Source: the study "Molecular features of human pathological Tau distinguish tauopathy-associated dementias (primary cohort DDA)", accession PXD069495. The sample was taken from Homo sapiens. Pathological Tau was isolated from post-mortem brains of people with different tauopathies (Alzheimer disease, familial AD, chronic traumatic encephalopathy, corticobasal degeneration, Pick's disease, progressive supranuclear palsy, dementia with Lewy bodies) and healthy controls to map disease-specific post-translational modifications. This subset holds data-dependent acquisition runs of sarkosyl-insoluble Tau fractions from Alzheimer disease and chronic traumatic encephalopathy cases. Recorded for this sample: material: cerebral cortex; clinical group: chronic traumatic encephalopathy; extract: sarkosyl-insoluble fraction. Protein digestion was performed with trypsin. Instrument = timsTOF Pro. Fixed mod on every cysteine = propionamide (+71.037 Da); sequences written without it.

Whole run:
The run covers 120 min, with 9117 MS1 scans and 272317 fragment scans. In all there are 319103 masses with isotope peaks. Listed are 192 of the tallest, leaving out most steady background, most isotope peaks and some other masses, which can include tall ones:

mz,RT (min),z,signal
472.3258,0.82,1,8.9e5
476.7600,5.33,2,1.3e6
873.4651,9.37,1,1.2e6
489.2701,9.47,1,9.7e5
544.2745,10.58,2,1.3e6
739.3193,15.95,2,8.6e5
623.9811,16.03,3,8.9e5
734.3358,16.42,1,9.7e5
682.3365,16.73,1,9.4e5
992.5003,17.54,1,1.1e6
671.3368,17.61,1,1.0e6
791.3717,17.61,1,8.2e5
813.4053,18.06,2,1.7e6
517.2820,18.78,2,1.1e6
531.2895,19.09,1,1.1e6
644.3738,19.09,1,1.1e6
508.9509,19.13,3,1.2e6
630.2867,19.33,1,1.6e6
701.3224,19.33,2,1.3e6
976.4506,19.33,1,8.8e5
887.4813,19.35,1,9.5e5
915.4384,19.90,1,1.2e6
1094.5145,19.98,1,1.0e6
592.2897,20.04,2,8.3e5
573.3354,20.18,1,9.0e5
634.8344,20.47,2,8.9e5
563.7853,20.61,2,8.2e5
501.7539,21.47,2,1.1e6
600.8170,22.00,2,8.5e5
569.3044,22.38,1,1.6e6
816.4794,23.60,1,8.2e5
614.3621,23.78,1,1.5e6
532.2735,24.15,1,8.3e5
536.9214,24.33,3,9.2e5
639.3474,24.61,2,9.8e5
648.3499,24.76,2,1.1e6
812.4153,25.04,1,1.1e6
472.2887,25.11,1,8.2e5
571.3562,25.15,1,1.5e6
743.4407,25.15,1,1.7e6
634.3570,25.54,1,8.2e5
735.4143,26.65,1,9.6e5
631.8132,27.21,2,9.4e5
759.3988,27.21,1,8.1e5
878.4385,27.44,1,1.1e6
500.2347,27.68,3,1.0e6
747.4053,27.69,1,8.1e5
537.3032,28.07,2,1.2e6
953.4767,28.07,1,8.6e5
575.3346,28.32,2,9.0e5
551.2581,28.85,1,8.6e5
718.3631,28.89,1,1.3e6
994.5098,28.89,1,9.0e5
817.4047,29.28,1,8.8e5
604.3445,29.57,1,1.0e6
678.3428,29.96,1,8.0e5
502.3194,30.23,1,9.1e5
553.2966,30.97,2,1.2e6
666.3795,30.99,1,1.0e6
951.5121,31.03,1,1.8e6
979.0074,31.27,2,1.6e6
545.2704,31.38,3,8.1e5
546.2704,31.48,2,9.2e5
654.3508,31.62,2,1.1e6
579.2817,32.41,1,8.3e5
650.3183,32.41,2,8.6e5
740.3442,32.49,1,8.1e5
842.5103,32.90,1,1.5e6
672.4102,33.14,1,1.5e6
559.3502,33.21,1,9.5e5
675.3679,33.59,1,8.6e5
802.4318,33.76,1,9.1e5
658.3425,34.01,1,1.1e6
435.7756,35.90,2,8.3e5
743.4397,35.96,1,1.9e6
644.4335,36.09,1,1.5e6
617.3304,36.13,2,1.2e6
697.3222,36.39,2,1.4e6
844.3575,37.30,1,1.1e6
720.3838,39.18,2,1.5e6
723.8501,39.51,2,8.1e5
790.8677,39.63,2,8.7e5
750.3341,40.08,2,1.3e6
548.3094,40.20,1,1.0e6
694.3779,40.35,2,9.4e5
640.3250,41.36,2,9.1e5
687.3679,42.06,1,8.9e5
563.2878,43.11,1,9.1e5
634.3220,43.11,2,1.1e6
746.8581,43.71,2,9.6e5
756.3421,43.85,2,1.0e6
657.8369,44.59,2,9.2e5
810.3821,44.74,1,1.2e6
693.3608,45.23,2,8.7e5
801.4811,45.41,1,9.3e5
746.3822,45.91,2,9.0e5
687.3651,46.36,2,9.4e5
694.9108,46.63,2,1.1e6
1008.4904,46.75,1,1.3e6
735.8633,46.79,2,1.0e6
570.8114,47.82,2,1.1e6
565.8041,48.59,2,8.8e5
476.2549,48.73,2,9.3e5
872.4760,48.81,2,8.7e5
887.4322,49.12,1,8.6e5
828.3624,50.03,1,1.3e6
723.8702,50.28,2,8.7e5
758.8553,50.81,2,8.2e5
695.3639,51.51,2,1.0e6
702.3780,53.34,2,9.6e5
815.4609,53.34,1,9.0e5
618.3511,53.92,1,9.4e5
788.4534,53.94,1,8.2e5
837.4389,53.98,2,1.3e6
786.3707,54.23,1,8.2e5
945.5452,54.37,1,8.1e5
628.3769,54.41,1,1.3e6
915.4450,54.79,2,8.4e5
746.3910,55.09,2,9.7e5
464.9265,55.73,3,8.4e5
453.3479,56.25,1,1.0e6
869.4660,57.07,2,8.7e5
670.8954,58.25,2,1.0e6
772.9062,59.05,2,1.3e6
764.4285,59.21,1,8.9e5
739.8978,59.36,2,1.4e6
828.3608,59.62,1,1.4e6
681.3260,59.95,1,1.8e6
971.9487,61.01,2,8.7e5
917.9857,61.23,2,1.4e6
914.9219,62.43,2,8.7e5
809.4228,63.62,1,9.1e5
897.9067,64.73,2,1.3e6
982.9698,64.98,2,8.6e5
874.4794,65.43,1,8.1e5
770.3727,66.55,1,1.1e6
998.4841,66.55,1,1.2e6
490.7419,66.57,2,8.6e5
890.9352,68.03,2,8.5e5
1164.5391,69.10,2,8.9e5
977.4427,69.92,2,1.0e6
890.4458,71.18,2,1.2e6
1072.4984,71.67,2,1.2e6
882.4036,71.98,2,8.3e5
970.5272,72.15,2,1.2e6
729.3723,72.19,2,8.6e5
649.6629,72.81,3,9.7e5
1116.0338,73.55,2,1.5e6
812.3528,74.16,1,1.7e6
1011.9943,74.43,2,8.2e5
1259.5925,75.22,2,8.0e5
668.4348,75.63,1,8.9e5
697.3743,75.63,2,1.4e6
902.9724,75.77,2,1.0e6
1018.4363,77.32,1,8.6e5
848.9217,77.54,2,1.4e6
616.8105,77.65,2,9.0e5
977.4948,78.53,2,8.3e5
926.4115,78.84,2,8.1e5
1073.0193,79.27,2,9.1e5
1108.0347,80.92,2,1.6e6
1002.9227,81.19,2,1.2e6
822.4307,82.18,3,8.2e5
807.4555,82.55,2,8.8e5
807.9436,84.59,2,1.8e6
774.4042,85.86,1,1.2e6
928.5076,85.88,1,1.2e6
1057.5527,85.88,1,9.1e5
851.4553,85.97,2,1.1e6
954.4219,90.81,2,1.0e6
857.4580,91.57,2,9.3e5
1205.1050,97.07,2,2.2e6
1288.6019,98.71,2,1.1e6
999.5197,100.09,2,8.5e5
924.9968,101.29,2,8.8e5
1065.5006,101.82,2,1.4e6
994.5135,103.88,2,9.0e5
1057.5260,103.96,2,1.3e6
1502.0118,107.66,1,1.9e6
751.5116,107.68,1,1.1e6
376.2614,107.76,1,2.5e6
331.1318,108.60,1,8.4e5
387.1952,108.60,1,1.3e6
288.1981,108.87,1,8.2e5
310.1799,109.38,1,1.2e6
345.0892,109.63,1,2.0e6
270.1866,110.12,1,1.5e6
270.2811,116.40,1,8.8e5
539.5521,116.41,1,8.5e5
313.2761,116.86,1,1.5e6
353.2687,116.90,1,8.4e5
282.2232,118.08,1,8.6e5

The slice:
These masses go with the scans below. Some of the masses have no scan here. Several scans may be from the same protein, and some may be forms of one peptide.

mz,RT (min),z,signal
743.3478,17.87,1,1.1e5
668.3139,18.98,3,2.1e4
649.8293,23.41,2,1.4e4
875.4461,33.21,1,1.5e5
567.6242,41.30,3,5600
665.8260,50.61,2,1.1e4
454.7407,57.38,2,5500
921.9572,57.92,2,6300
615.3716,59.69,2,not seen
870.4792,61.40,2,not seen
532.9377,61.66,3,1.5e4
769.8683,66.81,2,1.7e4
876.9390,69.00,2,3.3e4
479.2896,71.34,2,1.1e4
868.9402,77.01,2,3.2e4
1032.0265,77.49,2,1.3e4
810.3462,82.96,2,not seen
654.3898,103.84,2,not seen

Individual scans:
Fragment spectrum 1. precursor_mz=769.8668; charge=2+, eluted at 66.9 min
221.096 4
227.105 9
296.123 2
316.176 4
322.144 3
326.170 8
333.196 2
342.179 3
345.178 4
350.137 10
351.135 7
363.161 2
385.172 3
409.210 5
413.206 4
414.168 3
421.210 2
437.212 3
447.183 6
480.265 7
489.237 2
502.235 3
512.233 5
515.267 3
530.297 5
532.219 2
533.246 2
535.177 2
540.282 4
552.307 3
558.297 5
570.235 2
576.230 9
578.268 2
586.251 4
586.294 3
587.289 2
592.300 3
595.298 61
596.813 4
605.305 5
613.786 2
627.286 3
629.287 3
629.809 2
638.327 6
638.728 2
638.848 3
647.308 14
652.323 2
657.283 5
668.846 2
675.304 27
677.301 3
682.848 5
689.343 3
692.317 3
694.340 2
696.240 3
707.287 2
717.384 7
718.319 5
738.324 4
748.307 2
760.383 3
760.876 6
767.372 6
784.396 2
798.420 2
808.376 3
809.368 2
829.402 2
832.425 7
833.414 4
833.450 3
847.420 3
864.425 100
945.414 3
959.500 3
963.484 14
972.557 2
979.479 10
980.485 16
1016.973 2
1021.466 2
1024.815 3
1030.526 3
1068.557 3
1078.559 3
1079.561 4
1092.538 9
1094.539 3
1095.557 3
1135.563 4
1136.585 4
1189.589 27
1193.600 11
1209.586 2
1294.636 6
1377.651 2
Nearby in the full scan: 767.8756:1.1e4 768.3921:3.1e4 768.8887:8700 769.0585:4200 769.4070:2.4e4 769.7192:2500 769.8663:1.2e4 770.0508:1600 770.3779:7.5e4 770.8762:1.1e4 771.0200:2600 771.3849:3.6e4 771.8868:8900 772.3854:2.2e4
Matched peaks: {"b2+": 221.096, "internal-EP": 227.105, "a3+": 322.144, "internal-PEV": 326.170, "y2+": 333.196, "b3+": 350.137, "internal-PESA": 385.172, "internal-VPES": 413.206, "b4+": 447.183, "y3+": 480.265, "b5+": 576.230, "y10-H2O++": 586.294, "y10++": 595.298, "y5+": 638.327, "a6+": 647.308, "b6-H2O+": 657.283, "b6+": 675.304, "internal-PESAFW": 718.319, "y6+": 767.372, "y7+": 864.425, "y8+": 963.484, "y9+": 1092.538, "y10+": 1189.589}
Candidate peptides: {"YGEPEVPESAFWK": "high"}
Protein: Ryanodine receptor 2 (RYR2, Q92736)

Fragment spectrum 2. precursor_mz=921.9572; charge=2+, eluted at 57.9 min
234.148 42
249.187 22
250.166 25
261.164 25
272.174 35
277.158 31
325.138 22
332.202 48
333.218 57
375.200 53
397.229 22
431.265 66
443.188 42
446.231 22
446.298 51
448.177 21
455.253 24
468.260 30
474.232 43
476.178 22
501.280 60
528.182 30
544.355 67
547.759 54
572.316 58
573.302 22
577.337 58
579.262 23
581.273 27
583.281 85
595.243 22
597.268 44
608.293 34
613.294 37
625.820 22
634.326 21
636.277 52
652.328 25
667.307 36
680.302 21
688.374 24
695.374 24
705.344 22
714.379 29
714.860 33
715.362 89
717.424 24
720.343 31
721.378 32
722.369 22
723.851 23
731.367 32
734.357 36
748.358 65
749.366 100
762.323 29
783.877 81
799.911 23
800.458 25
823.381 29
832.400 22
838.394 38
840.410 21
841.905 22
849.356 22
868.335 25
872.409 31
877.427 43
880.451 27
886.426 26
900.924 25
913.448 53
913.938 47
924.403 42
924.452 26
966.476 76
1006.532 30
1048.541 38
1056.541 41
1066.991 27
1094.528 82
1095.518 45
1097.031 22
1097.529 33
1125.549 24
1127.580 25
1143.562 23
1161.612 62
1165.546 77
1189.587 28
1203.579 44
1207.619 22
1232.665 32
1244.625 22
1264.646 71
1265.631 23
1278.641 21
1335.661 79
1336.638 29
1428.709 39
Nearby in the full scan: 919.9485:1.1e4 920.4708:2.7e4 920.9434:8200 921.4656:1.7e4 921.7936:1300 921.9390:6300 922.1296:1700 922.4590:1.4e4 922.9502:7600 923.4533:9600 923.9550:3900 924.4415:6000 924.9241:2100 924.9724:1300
Matched peaks: {"y2+": 234.148, "b2+": 277.158, "y3+": 333.218, "y4+": 446.298, "y5+": 577.337, "b5+": 579.262, "b6+": 636.277, "y6-NH3+": 688.374, "b7-H2O+": 731.367, "y13++": 748.358, "b7+": 749.366, "y14++": 783.877, "y15++": 840.410, "b8+": 877.427, "parent-NH3++": 913.448, "y8+": 966.476, "y9+": 1094.528, "y10-H2O+": 1189.587, "y10+": 1207.619, "y11+": 1264.646}
Candidate peptides: {"YLAGCGLQSCQMLVSK": "high"}
Protein: Ryanodine receptor 2 (RYR2, Q92736)
Likely interfering peptide: LPSGPAEGEGQAALGPSTSEQNLASAAPR, 3+, precursor 921.79. Ions: y2+ 272.174, y5+ 501.280, y6+ 572.316, b7+ 652.328, b9+ 838.394, y10+ 1056.541, b13+ 1165.546, y12+ 1244.625, b14+ 1278.641, b15+ 1335.661, y14+ 1428.709

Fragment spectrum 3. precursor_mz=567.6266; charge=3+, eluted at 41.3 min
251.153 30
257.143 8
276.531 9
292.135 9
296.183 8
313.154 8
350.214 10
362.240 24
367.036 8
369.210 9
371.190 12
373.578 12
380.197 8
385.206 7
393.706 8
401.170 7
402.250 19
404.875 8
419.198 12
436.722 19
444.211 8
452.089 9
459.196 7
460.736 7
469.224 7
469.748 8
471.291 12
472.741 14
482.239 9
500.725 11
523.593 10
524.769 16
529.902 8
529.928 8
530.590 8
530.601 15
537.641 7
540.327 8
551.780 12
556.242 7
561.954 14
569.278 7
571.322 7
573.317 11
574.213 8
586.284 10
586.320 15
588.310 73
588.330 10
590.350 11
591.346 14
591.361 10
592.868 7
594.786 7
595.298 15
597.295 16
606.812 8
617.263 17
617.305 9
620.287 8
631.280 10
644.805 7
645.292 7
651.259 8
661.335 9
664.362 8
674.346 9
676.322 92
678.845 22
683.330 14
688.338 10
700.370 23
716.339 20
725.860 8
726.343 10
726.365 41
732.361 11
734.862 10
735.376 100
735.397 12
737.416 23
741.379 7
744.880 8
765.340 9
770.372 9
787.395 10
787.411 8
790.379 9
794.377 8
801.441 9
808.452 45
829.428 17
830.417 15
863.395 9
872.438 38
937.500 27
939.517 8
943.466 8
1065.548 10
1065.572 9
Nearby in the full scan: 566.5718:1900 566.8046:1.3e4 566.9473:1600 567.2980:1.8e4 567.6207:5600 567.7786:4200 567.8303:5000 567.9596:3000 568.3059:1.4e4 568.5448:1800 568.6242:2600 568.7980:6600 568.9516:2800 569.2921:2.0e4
Matched peaks: {"b2+": 251.153, "b4++": 257.143, "b3+": 350.214, "y4+": 402.250, "y8++": 436.722, "y15+++": 529.928, "parent-NH3+++": 561.954, "y12-NH3++": 586.284, "y6+": 588.310, "y12++": 594.786, "y13++": 676.322, "y14++": 725.860, "b14-H2O++": 726.365, "y7+": 735.376, "y15++": 794.377, "b8+": 829.428, "y8+": 872.438, "y9+": 943.466}
Candidate peptides: {"LHVYSSAAHFADVAGR": "high"}
Protein: Ryanodine receptor 2 (RYR2, Q92736)
Likely interfering peptide: KQTIDNSQGAYQEAFDISKK, 4+, precursor 568.54. Ions: y3+ 362.240, b4+ 471.291, b5+ 586.320, y5+ 590.350, y6+ 737.416, b7+ 787.395, y7+ 808.452, y8+ 937.500

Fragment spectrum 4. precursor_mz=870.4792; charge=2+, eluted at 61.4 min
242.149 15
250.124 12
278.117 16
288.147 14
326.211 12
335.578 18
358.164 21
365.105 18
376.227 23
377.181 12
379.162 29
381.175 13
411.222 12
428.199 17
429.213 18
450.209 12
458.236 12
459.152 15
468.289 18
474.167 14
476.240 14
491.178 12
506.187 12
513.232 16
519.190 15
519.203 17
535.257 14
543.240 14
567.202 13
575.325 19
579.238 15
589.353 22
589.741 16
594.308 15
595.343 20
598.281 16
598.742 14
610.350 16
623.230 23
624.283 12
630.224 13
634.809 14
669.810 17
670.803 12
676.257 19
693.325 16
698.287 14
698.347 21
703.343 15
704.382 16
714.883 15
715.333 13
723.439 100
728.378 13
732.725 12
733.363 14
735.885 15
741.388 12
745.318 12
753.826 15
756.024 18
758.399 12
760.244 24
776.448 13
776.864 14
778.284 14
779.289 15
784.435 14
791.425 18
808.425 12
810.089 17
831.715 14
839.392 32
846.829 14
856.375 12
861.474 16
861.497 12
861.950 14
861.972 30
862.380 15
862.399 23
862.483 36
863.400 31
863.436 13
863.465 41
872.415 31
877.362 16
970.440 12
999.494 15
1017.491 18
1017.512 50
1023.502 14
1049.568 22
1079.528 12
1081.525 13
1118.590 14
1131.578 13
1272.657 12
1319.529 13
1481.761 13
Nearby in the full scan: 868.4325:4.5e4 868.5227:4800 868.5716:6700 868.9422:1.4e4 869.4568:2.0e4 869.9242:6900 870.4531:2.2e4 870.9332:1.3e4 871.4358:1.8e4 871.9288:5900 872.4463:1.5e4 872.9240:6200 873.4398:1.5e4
Matched peaks: {"b4+": 468.289, "y5+": 589.353, "b6+": 610.350, "y6+": 704.382, "b7+": 723.439, "parent-H2O++": 861.474, "parent-NH3++": 861.972, "y9-H2O+": 999.494, "y9+": 1017.512, "y12+": 1272.657}
Candidate peptides: {"KPLEAALPSEDLTDLK": "fairly high"}
Protein: Ryanodine receptor 2 (RYR2, Q92736)

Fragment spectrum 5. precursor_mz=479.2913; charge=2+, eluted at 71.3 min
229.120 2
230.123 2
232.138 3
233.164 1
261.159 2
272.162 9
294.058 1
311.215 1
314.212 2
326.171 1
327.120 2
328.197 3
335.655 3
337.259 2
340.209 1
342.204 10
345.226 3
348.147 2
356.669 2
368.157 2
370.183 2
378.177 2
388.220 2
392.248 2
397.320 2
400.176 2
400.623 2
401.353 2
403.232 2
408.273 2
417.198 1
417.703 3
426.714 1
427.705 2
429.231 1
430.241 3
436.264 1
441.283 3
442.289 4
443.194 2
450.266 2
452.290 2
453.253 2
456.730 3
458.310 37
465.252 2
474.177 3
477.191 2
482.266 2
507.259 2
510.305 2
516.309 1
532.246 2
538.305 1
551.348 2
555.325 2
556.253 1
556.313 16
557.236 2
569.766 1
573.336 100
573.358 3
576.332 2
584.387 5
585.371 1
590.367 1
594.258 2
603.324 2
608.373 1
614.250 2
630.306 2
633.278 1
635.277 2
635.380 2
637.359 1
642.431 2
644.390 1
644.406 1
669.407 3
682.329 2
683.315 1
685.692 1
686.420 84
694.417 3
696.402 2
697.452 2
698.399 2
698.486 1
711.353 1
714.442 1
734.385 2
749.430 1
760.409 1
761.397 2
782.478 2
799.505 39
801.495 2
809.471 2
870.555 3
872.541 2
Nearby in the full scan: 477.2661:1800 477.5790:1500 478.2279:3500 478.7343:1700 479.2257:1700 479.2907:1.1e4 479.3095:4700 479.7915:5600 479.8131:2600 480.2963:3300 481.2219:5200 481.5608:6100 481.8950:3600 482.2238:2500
Matched peaks: {"internal-ID": 229.120, "y2+": 232.138, "b3+": 272.162, "y3-NH3+": 328.197, "internal-LID": 342.204, "y3+": 345.226, "y4-NH3+": 441.283, "y4+": 458.310, "b5-H2O+": 482.266, "y5-H2O+": 555.325, "y5-NH3+": 556.313, "y5+": 573.336, "y6+": 686.420, "y7-NH3+": 782.478, "y7+": 799.505, "y8+": 870.555}
Candidate peptides: {"SALIDLLGR": "high"}
Protein: Ryanodine receptor 2 (RYR2, Q92736) (or a close relative)

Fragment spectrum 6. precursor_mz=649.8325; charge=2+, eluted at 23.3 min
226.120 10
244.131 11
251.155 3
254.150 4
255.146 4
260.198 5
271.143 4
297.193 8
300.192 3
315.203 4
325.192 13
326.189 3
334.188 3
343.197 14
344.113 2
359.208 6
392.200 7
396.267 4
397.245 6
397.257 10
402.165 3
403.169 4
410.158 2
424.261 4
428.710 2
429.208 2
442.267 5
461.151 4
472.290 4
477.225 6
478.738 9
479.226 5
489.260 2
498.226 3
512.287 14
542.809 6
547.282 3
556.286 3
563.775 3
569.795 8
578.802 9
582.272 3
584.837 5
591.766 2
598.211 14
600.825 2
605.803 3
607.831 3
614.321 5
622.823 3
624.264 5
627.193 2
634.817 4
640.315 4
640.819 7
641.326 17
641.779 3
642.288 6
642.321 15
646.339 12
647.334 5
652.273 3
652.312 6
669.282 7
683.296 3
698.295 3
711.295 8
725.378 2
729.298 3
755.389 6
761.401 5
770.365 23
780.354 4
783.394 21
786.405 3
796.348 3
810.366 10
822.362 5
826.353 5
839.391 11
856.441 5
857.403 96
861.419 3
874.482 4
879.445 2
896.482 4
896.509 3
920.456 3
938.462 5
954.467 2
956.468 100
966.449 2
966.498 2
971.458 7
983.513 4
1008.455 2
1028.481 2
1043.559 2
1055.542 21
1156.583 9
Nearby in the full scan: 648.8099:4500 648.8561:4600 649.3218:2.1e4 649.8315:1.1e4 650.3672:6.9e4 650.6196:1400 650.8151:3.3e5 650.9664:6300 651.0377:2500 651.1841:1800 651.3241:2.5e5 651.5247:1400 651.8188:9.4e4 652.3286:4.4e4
Matched peaks: {"b3-H2O+": 226.120, "b3+": 244.131, "y2+": 260.198, "internal-TVV": 300.192, "a4+": 315.203, "b4-H2O+": 325.192, "b4+": 343.197, "y3+": 397.257, "b5-H2O+": 424.261, "y7++": 429.208, "b5+": 442.267, "internal-SEED": 461.151, "y8++": 478.738, "y4+": 512.287, "y10-H2O++": 569.795, "y10++": 578.802, "y11-NH3++": 605.803, "y11++": 614.321, "parent-H2O++": 640.819, "y5+": 641.326, "y6+": 770.365, "y7-H2O+": 839.391, "y7+": 857.403, "y8-H2O+": 938.462, "y8+": 956.468, "y9+": 1055.542, "y10+": 1156.583}
Candidate peptides: {"AATVVSEEDHLK": "high"}
Protein: Ryanodine receptor 2 (RYR2, Q92736)

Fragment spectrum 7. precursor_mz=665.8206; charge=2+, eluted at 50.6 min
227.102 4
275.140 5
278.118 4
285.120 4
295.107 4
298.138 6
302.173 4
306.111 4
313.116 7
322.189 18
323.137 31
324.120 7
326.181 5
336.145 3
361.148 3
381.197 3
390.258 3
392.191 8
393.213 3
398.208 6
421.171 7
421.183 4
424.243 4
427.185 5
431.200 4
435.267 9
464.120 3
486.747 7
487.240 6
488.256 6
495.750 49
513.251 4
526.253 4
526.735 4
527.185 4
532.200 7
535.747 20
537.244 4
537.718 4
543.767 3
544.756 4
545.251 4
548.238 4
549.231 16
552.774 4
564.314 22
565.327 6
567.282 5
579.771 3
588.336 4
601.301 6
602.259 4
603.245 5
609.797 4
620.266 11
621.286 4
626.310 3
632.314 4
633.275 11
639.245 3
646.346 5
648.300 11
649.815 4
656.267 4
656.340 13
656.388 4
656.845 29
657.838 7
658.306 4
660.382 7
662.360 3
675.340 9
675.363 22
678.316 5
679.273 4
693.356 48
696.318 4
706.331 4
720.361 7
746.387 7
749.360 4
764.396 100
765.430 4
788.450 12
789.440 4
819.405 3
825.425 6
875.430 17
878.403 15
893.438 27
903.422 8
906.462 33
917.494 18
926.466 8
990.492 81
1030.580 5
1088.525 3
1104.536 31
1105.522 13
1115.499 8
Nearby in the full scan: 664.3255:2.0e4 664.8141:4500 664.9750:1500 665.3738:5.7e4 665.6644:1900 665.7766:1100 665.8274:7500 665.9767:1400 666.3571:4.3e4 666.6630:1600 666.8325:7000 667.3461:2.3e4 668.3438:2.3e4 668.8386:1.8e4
Matched peaks: {"b2+": 227.102, "y2+": 322.189, "b3-H2O+": 323.137, "b3-NH3+": 324.120, "b4-NH3+": 421.171, "internal-PEAE": 427.185, "y3+": 435.267, "y8-H2O++": 486.747, "y8-NH3++": 487.240, "y8++": 495.750, "y9-H2O++": 543.767, "b5-H2O+": 549.231, "y9++": 552.774, "y4+": 564.314, "y10++": 601.301, "b6-H2O+": 620.266, "y5-H2O+": 675.340, "y5+": 693.356, "y6-H2O+": 746.387, "y6+": 764.396, "y7-H2O+": 875.430, "y7+": 893.438, "y8+": 990.492, "y9+": 1104.536}
Candidate peptides: {"EPNPEAEELFR": "high"}
Protein: Ryanodine receptor 2 (RYR2, Q92736)

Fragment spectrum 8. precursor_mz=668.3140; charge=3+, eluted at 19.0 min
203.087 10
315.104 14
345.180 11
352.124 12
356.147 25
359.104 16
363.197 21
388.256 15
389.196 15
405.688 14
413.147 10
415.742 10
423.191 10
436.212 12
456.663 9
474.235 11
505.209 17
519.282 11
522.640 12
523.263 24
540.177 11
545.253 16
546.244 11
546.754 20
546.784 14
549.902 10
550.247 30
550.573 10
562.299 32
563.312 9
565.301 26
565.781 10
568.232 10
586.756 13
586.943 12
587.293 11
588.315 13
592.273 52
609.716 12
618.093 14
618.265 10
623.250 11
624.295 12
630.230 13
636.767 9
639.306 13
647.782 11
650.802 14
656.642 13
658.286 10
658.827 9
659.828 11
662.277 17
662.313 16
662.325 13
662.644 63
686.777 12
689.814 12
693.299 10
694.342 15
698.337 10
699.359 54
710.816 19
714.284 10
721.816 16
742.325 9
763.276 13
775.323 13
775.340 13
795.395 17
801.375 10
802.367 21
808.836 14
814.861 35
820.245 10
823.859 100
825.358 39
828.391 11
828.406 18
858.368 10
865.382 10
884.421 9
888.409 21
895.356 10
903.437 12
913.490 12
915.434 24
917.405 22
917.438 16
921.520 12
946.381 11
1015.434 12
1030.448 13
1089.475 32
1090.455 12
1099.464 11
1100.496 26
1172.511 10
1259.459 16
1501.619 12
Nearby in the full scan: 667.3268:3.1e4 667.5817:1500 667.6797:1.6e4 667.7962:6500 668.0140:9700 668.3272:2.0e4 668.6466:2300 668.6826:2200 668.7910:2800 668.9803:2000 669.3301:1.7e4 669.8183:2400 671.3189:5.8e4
Matched peaks: {"internal-PEE": 356.147, "y3+": 388.256, "y8++": 545.253, "y4+": 562.299, "b5-H2O+": 565.301, "y9-H2O++": 586.756, "y14+++": 592.273, "parent-H2O+++": 662.313, "parent-NH3+++": 662.644, "b6-H2O+": 694.342, "y5+": 699.359, "y11++": 710.816, "y12++": 775.340, "b7-H2O+": 795.395, "y13-H2O++": 814.861, "y13++": 823.859, "y6+": 828.406, "y7+": 915.434, "y8+": 1089.475, "y9-H2O+": 1172.511}
Candidate peptides: {"EVKPEETTCSEHCLQK": "high"}
Protein: Mitochondrial import inner membrane translocase subunit Tim9 (TIMM9, Q9Y5J7)

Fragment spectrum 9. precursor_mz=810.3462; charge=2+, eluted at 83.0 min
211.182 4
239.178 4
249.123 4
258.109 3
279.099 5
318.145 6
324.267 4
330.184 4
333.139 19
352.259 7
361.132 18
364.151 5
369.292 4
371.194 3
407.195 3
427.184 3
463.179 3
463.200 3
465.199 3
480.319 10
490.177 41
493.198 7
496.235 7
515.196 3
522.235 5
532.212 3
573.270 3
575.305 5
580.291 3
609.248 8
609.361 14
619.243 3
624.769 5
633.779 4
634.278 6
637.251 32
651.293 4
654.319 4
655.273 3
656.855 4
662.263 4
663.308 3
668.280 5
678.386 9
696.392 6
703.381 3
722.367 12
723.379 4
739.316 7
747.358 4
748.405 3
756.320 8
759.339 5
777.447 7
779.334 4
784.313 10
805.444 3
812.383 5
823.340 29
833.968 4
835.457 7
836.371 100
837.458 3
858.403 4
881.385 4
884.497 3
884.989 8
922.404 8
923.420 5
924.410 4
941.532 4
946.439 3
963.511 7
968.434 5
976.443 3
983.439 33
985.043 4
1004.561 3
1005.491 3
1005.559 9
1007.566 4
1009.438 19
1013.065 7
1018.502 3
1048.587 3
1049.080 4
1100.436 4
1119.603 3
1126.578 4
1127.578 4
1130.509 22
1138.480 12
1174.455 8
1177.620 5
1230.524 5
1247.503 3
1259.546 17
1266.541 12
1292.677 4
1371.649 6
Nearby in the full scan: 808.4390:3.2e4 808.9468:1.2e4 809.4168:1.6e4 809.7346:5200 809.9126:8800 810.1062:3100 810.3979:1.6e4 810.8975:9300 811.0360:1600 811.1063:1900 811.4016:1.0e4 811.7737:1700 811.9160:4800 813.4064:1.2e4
Matched peaks: {"a2+": 333.139, "b2+": 361.132, "internal-WEF": 463.200, "b3+": 490.177, "y3+": 496.235, "a4+": 609.248, "b4-H2O+": 619.243, "b4+": 637.251, "internal-PAGDCF": 662.263, "y5+": 668.280, "y6+": 739.316, "a5+": 756.320, "b5+": 784.313, "y7+": 836.371, "y8+": 983.439, "b8+": 1009.438, "y9+": 1130.509, "y10+": 1259.546}
Candidate peptides: {"CWEFFPAGDCFR": "high"}
Protein: Ryanodine receptor 2 (RYR2, Q92736)

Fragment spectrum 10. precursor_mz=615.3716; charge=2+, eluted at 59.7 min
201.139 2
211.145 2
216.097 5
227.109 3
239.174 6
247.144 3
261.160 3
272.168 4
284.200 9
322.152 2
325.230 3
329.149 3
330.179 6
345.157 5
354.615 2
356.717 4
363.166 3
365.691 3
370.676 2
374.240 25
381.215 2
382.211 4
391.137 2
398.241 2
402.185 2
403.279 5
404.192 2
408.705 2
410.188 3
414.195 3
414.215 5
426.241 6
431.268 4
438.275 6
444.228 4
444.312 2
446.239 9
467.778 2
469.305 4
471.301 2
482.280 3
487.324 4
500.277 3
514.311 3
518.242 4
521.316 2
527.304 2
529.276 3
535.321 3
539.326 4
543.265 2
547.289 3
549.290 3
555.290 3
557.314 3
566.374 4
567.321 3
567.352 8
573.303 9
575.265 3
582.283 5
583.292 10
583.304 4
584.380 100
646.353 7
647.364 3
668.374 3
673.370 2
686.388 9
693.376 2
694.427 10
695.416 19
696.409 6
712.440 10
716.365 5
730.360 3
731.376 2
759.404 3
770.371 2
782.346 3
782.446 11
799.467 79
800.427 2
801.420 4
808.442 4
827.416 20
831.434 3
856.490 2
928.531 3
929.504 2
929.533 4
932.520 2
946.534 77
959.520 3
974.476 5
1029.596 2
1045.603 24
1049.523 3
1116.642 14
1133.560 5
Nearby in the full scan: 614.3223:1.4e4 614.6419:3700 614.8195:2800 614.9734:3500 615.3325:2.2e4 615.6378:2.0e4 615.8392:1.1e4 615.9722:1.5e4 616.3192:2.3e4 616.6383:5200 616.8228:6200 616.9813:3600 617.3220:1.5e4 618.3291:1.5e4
Matched peaks: {"internal-PI": 211.145, "internal-SQ": 216.097, "internal-VF": 247.144, "y2+": 261.160, "b3+": 284.200, "internal-FSQ-H2O": 345.157, "y6++": 356.717, "internal-FSQ": 363.166, "y3+": 374.240, "b4+": 431.268, "y4+": 487.324, "b5-H2O+": 500.277, "y5-NH3+": 567.352, "y5+": 584.380, "b6+": 646.353, "y6-NH3+": 695.416, "y6+": 712.440, "y7-NH3+": 782.446, "y7+": 799.467, "b8+": 856.490, "y8-H2O+": 928.531, "y8-NH3+": 929.504, "y8+": 946.534, "y9+": 1045.603, "y10+": 1116.642}
Candidate peptides: {"LAVFSQPIINK": "high"}
Protein: Ryanodine receptor 2 (RYR2, Q92736)

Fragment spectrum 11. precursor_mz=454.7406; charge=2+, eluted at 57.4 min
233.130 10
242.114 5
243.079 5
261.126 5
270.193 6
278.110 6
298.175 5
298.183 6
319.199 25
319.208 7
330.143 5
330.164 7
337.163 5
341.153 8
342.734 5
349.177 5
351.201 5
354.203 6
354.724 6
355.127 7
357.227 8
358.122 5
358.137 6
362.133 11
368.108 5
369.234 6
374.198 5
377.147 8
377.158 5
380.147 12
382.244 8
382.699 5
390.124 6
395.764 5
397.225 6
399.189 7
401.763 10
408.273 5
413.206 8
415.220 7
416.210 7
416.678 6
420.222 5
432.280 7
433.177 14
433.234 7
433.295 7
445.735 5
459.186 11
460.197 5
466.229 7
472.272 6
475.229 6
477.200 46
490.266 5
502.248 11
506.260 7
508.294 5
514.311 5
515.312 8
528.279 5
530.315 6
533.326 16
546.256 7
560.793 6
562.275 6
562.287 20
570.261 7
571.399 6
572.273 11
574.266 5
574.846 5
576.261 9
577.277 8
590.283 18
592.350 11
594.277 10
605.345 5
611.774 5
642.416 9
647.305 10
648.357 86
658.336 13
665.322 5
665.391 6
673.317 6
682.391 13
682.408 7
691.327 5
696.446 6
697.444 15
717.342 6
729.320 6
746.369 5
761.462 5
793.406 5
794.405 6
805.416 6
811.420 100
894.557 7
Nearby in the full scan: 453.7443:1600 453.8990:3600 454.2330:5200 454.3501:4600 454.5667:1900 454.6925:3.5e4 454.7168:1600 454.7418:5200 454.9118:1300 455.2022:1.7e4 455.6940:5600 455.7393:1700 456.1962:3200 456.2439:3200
Matched peaks: {"a2+": 233.130, "b2+": 261.126, "y3+": 319.199, "internal-DTL": 330.164, "b3-H2O+": 358.137, "internal-YDT-H2O": 362.133, "internal-YDT": 380.147, "y4+": 432.280, "parent-H2O++": 445.735, "b4-H2O+": 459.186, "b4+": 477.200, "y5-H2O+": 515.312, "y5+": 533.326, "a5+": 562.287, "b5-H2O+": 572.273, "b5+": 590.283, "y6+": 648.357, "b6-H2O+": 673.317, "b6+": 691.327, "y7-H2O+": 793.406, "y7-NH3+": 794.405, "y7+": 811.420}
Candidate peptides: {"PYDTLTAK": "high"}
Protein: Ryanodine receptor 2 (RYR2, Q92736) (or a close relative)

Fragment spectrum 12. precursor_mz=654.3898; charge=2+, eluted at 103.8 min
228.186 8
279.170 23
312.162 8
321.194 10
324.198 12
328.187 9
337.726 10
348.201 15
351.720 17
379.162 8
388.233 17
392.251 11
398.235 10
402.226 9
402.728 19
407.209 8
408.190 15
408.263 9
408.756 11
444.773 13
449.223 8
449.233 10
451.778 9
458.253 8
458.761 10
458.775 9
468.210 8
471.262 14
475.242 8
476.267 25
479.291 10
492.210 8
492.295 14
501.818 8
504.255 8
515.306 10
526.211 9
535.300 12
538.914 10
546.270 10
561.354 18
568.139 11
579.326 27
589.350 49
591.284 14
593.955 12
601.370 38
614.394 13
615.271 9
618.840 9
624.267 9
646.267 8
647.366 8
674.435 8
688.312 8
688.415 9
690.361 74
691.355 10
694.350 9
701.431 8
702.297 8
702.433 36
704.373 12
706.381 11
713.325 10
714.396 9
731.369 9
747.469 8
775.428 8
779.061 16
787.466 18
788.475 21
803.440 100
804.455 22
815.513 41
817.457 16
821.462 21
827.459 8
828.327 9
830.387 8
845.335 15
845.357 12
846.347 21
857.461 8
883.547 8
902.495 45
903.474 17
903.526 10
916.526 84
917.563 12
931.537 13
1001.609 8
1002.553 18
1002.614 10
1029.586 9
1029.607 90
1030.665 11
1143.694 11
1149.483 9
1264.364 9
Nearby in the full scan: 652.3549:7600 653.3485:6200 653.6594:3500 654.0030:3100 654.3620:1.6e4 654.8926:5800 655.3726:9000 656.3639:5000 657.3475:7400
Matched peaks: {"y2+": 279.170, "b3+": 312.162, "internal-PLH": 348.201, "y3+": 392.251, "b7++": 402.226, "b8++": 458.761, "internal-LHQL": 492.295, "b9++": 515.306, "b6+": 690.361, "internal-PLHQLI": 702.433, "b7+": 803.440, "y7+": 883.547, "b8+": 916.526, "a9+": 1001.609, "a9+ 13C": 1002.614, "b9+": 1029.607}
Candidate peptides: {"VDPLHQLILLF": "high"}
Protein: Ryanodine receptor 2 (RYR2, Q92736)

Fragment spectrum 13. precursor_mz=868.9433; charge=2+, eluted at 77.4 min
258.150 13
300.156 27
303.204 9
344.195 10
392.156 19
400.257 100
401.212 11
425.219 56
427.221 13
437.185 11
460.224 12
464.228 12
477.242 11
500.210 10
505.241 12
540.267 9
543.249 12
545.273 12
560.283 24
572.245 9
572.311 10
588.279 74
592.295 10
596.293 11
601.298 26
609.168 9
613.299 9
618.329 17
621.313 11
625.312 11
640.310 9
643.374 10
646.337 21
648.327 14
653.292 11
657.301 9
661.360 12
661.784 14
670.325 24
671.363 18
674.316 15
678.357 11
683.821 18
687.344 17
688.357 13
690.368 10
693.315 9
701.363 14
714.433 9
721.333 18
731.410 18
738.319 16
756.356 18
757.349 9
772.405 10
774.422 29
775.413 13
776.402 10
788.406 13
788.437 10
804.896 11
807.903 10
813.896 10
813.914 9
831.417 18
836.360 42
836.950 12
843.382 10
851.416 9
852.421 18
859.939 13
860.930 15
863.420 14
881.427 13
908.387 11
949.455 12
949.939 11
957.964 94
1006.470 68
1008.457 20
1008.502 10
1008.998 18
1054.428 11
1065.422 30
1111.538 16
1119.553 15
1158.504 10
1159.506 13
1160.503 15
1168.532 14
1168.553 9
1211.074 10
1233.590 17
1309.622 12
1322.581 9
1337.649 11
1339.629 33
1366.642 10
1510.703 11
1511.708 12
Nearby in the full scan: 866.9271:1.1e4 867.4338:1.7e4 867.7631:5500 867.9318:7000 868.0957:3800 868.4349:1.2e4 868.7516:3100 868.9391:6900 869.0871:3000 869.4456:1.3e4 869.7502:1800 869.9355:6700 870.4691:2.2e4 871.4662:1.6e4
Matched peaks: {"y3+": 464.228, "y10++": 560.283, "y5+": 592.295, "b5-NH3+": 601.298, "b5+": 618.329, "y12++": 674.316, "y6+": 721.333, "b6+": 731.410, "b7+": 788.437, "y7+": 836.360, "parent-H2O++": 859.939, "y8+": 949.455, "y9+": 1006.470, "y10+": 1119.553, "y11+": 1233.590, "y13+": 1510.703, "y13+ 13C": 1511.708}
Candidate peptides: {"IIYNNLGIDEGAWMK": "high"}
Protein: Ryanodine receptor 2 (RYR2, Q92736)

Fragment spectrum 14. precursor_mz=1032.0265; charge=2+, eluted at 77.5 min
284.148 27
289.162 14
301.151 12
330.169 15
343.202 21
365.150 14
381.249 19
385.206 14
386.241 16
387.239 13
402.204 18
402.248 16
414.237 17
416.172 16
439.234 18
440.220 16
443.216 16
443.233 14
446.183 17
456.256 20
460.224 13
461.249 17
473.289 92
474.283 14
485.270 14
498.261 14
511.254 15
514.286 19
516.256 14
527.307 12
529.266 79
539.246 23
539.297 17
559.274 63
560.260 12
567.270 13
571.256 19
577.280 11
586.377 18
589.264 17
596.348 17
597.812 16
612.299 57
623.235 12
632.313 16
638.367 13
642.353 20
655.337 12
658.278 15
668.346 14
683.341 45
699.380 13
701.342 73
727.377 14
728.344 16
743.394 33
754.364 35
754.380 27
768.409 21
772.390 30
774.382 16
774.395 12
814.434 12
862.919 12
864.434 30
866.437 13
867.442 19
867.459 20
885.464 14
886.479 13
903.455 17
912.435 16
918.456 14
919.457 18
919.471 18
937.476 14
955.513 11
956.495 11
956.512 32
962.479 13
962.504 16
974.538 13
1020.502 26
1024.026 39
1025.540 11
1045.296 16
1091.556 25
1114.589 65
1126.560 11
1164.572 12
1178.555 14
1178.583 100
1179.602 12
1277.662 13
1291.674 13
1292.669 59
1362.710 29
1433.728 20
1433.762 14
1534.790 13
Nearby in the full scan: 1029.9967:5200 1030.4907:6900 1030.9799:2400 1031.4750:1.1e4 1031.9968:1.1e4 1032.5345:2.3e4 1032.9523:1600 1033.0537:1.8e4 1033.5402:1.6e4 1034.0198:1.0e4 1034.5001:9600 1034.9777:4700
Matched peaks: {"y2+": 289.162, "b4+": 301.151, "internal-LDT": 330.169, "a5+": 386.241, "y3+": 402.248, "b5+": 414.237, "y4-NH3+": 456.256, "y4+": 473.289, "b6-H2O+": 511.254, "b6+": 529.266, "y5+": 586.377, "b7-H2O+": 612.299, "b8-H2O+": 683.341, "b8+": 701.342, "b9-H2O+": 754.380, "b9+": 772.390, "b10-H2O+": 867.459, "b10+": 885.464, "y8+": 919.471, "y9+": 1020.502, "b12-H2O+": 1025.540, "y10+": 1091.556, "y11-CH4SO+": 1114.589, "b13-H2O+": 1126.560, "y11+": 1178.583, "y12+": 1291.674, "y13+": 1362.710, "y14+": 1433.728, "y15+": 1534.790}
Candidate peptides: {"AAASLDTAALSATDM[+15.9949]ALALNR": "high"}
Protein: Ryanodine receptor 2 (RYR2, Q92736)

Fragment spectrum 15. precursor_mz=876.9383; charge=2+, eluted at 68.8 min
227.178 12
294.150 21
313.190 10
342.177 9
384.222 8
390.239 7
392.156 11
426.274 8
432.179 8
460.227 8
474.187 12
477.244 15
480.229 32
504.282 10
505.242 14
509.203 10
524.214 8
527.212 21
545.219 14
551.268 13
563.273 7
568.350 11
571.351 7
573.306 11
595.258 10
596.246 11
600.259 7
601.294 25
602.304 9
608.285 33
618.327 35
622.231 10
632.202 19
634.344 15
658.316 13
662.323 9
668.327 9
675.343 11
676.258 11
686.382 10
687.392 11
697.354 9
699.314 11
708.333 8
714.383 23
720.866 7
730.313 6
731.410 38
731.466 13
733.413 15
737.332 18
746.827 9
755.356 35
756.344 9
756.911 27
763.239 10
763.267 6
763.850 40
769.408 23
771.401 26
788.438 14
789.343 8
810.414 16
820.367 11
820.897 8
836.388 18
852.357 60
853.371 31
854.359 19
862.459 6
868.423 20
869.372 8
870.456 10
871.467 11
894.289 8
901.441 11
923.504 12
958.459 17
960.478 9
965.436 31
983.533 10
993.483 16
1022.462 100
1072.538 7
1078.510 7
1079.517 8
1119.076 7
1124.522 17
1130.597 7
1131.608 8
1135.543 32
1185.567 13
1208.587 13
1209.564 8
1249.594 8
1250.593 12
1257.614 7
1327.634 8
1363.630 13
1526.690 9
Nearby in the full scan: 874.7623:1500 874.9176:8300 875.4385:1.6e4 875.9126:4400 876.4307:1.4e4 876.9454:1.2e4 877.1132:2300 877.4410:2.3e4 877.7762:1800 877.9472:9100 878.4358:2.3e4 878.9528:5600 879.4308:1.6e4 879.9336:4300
Against scan 13, this peptide measures about 15.99 Da heavier. The peaks in common include scan 13's b5+, b6+ and b7+. Moved by the same mass: that scan's y3+ to 480.229, y5+ to 608.285, y6+ to 737.332, y7+ to 852.357, y8+ to 965.436.
Matched peaks: {"b2+": 227.178, "y2+": 294.150, "internal-NNL": 342.177, "b3+": 390.239, "internal-YNN": 392.156, "y3+": 480.229, "b4+": 504.282, "internal-IYNN": 505.242, "y4+": 551.268, "b5-NH3+": 601.294, "y5+": 608.285, "b5+": 618.327, "b6-NH3+": 714.383, "b6+": 731.410, "y6+": 737.332, "y13++": 763.850, "b7-NH3+": 771.401, "b7+": 788.438, "y7+": 852.357, "parent-NH3++": 868.423, "y8-CH4SO+": 901.441, "y9-CH4SO+": 958.459, "y8+": 965.436, "y9+": 1022.462, "y10+": 1135.543, "b11-NH3+": 1185.567, "y11+": 1249.594, "y11+ 13C": 1250.593, "y12+": 1363.630, "y13+": 1526.690}
Candidate peptides: {"IIYNNLGIDEGAWM[+15.9949]K": "high"}
Protein: Ryanodine receptor 2 (RYR2, Q92736)

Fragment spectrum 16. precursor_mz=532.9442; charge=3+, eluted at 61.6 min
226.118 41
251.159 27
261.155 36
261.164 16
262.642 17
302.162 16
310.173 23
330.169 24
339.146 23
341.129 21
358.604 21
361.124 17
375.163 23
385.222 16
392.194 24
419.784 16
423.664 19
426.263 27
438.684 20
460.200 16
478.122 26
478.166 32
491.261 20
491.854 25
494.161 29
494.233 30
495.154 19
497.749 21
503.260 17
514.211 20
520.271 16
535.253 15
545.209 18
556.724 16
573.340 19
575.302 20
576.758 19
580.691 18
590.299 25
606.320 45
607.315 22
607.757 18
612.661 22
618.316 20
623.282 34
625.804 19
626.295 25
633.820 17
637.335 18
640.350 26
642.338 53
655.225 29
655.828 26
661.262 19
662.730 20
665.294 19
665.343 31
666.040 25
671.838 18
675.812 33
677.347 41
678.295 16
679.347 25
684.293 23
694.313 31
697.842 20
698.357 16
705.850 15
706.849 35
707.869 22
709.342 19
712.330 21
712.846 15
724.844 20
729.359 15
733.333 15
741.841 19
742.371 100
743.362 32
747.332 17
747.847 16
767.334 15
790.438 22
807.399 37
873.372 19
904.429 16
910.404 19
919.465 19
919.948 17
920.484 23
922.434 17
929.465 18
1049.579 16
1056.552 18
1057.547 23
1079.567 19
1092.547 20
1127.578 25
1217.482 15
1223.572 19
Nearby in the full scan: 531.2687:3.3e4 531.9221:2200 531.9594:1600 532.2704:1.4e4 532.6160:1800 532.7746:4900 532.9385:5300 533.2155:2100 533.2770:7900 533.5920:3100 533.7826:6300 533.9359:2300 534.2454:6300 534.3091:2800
Matched peaks: {"y2+": 261.155, "y3-NH3+": 375.163, "y3+": 392.194, "y4+": 491.261, "internal-ENIH": 494.233, "y10-NH3++": 633.820, "y10++": 642.338, "y5+": 677.347, "y11-H2O++": 697.842, "y11++": 706.849, "y12++": 742.371, "y6+": 790.438, "b7+": 807.399, "y7+": 919.465, "b8+": 920.484}
Candidate peptides: {"LAENIHELWVMNK": "high"}
Protein: Ryanodine receptor 2 (RYR2, Q92736)

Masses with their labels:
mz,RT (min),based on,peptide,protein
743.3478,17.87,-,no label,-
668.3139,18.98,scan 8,EVKPEETTCSEHCLQK,TIMM9
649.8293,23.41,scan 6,AATVVSEEDHLK,RYR2
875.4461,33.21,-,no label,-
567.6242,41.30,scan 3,LHVYSSAAHFADVAGR,RYR2
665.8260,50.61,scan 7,EPNPEAEELFR,RYR2
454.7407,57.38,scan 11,PYDTLTAK,RYR2 (or a close relative)
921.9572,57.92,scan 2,YLAGCGLQSCQMLVSK,RYR2
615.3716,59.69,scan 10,LAVFSQPIINK,RYR2
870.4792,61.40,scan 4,KPLEAALPSEDLTDLK,RYR2
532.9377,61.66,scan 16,LAENIHELWVMNK,RYR2
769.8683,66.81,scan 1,YGEPEVPESAFWK,RYR2
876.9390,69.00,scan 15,IIYNNLGIDEGAWM[+15.9949]K,RYR2
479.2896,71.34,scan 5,SALIDLLGR,RYR2 (or a close relative)
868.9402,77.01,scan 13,IIYNNLGIDEGAWMK,RYR2
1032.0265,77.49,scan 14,AAASLDTAALSATDM[+15.9949]ALALNR,RYR2
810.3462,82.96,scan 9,CWEFFPAGDCFR,RYR2
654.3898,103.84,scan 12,VDPLHQLILLF,RYR2

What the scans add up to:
- Scans 1, 2, 3, 4, 5, 6, 7, 9, 10, 11, 12, 13, 14, 15 and 16: 14 peptides of Ryanodine receptor 2 (RYR2, Q92736). These scans cover residues 505-520, 885-897, 2268-2283, 2393-2401, 2498-2518, 2873-2880, 3283-3297, 3299-3309, 3330-3341, 3387-3397, 3661-3671, 4352-4367, 4470-4482 and 4948-4959 of its 4967 residues. 2 of the peptides could also come from a close relative.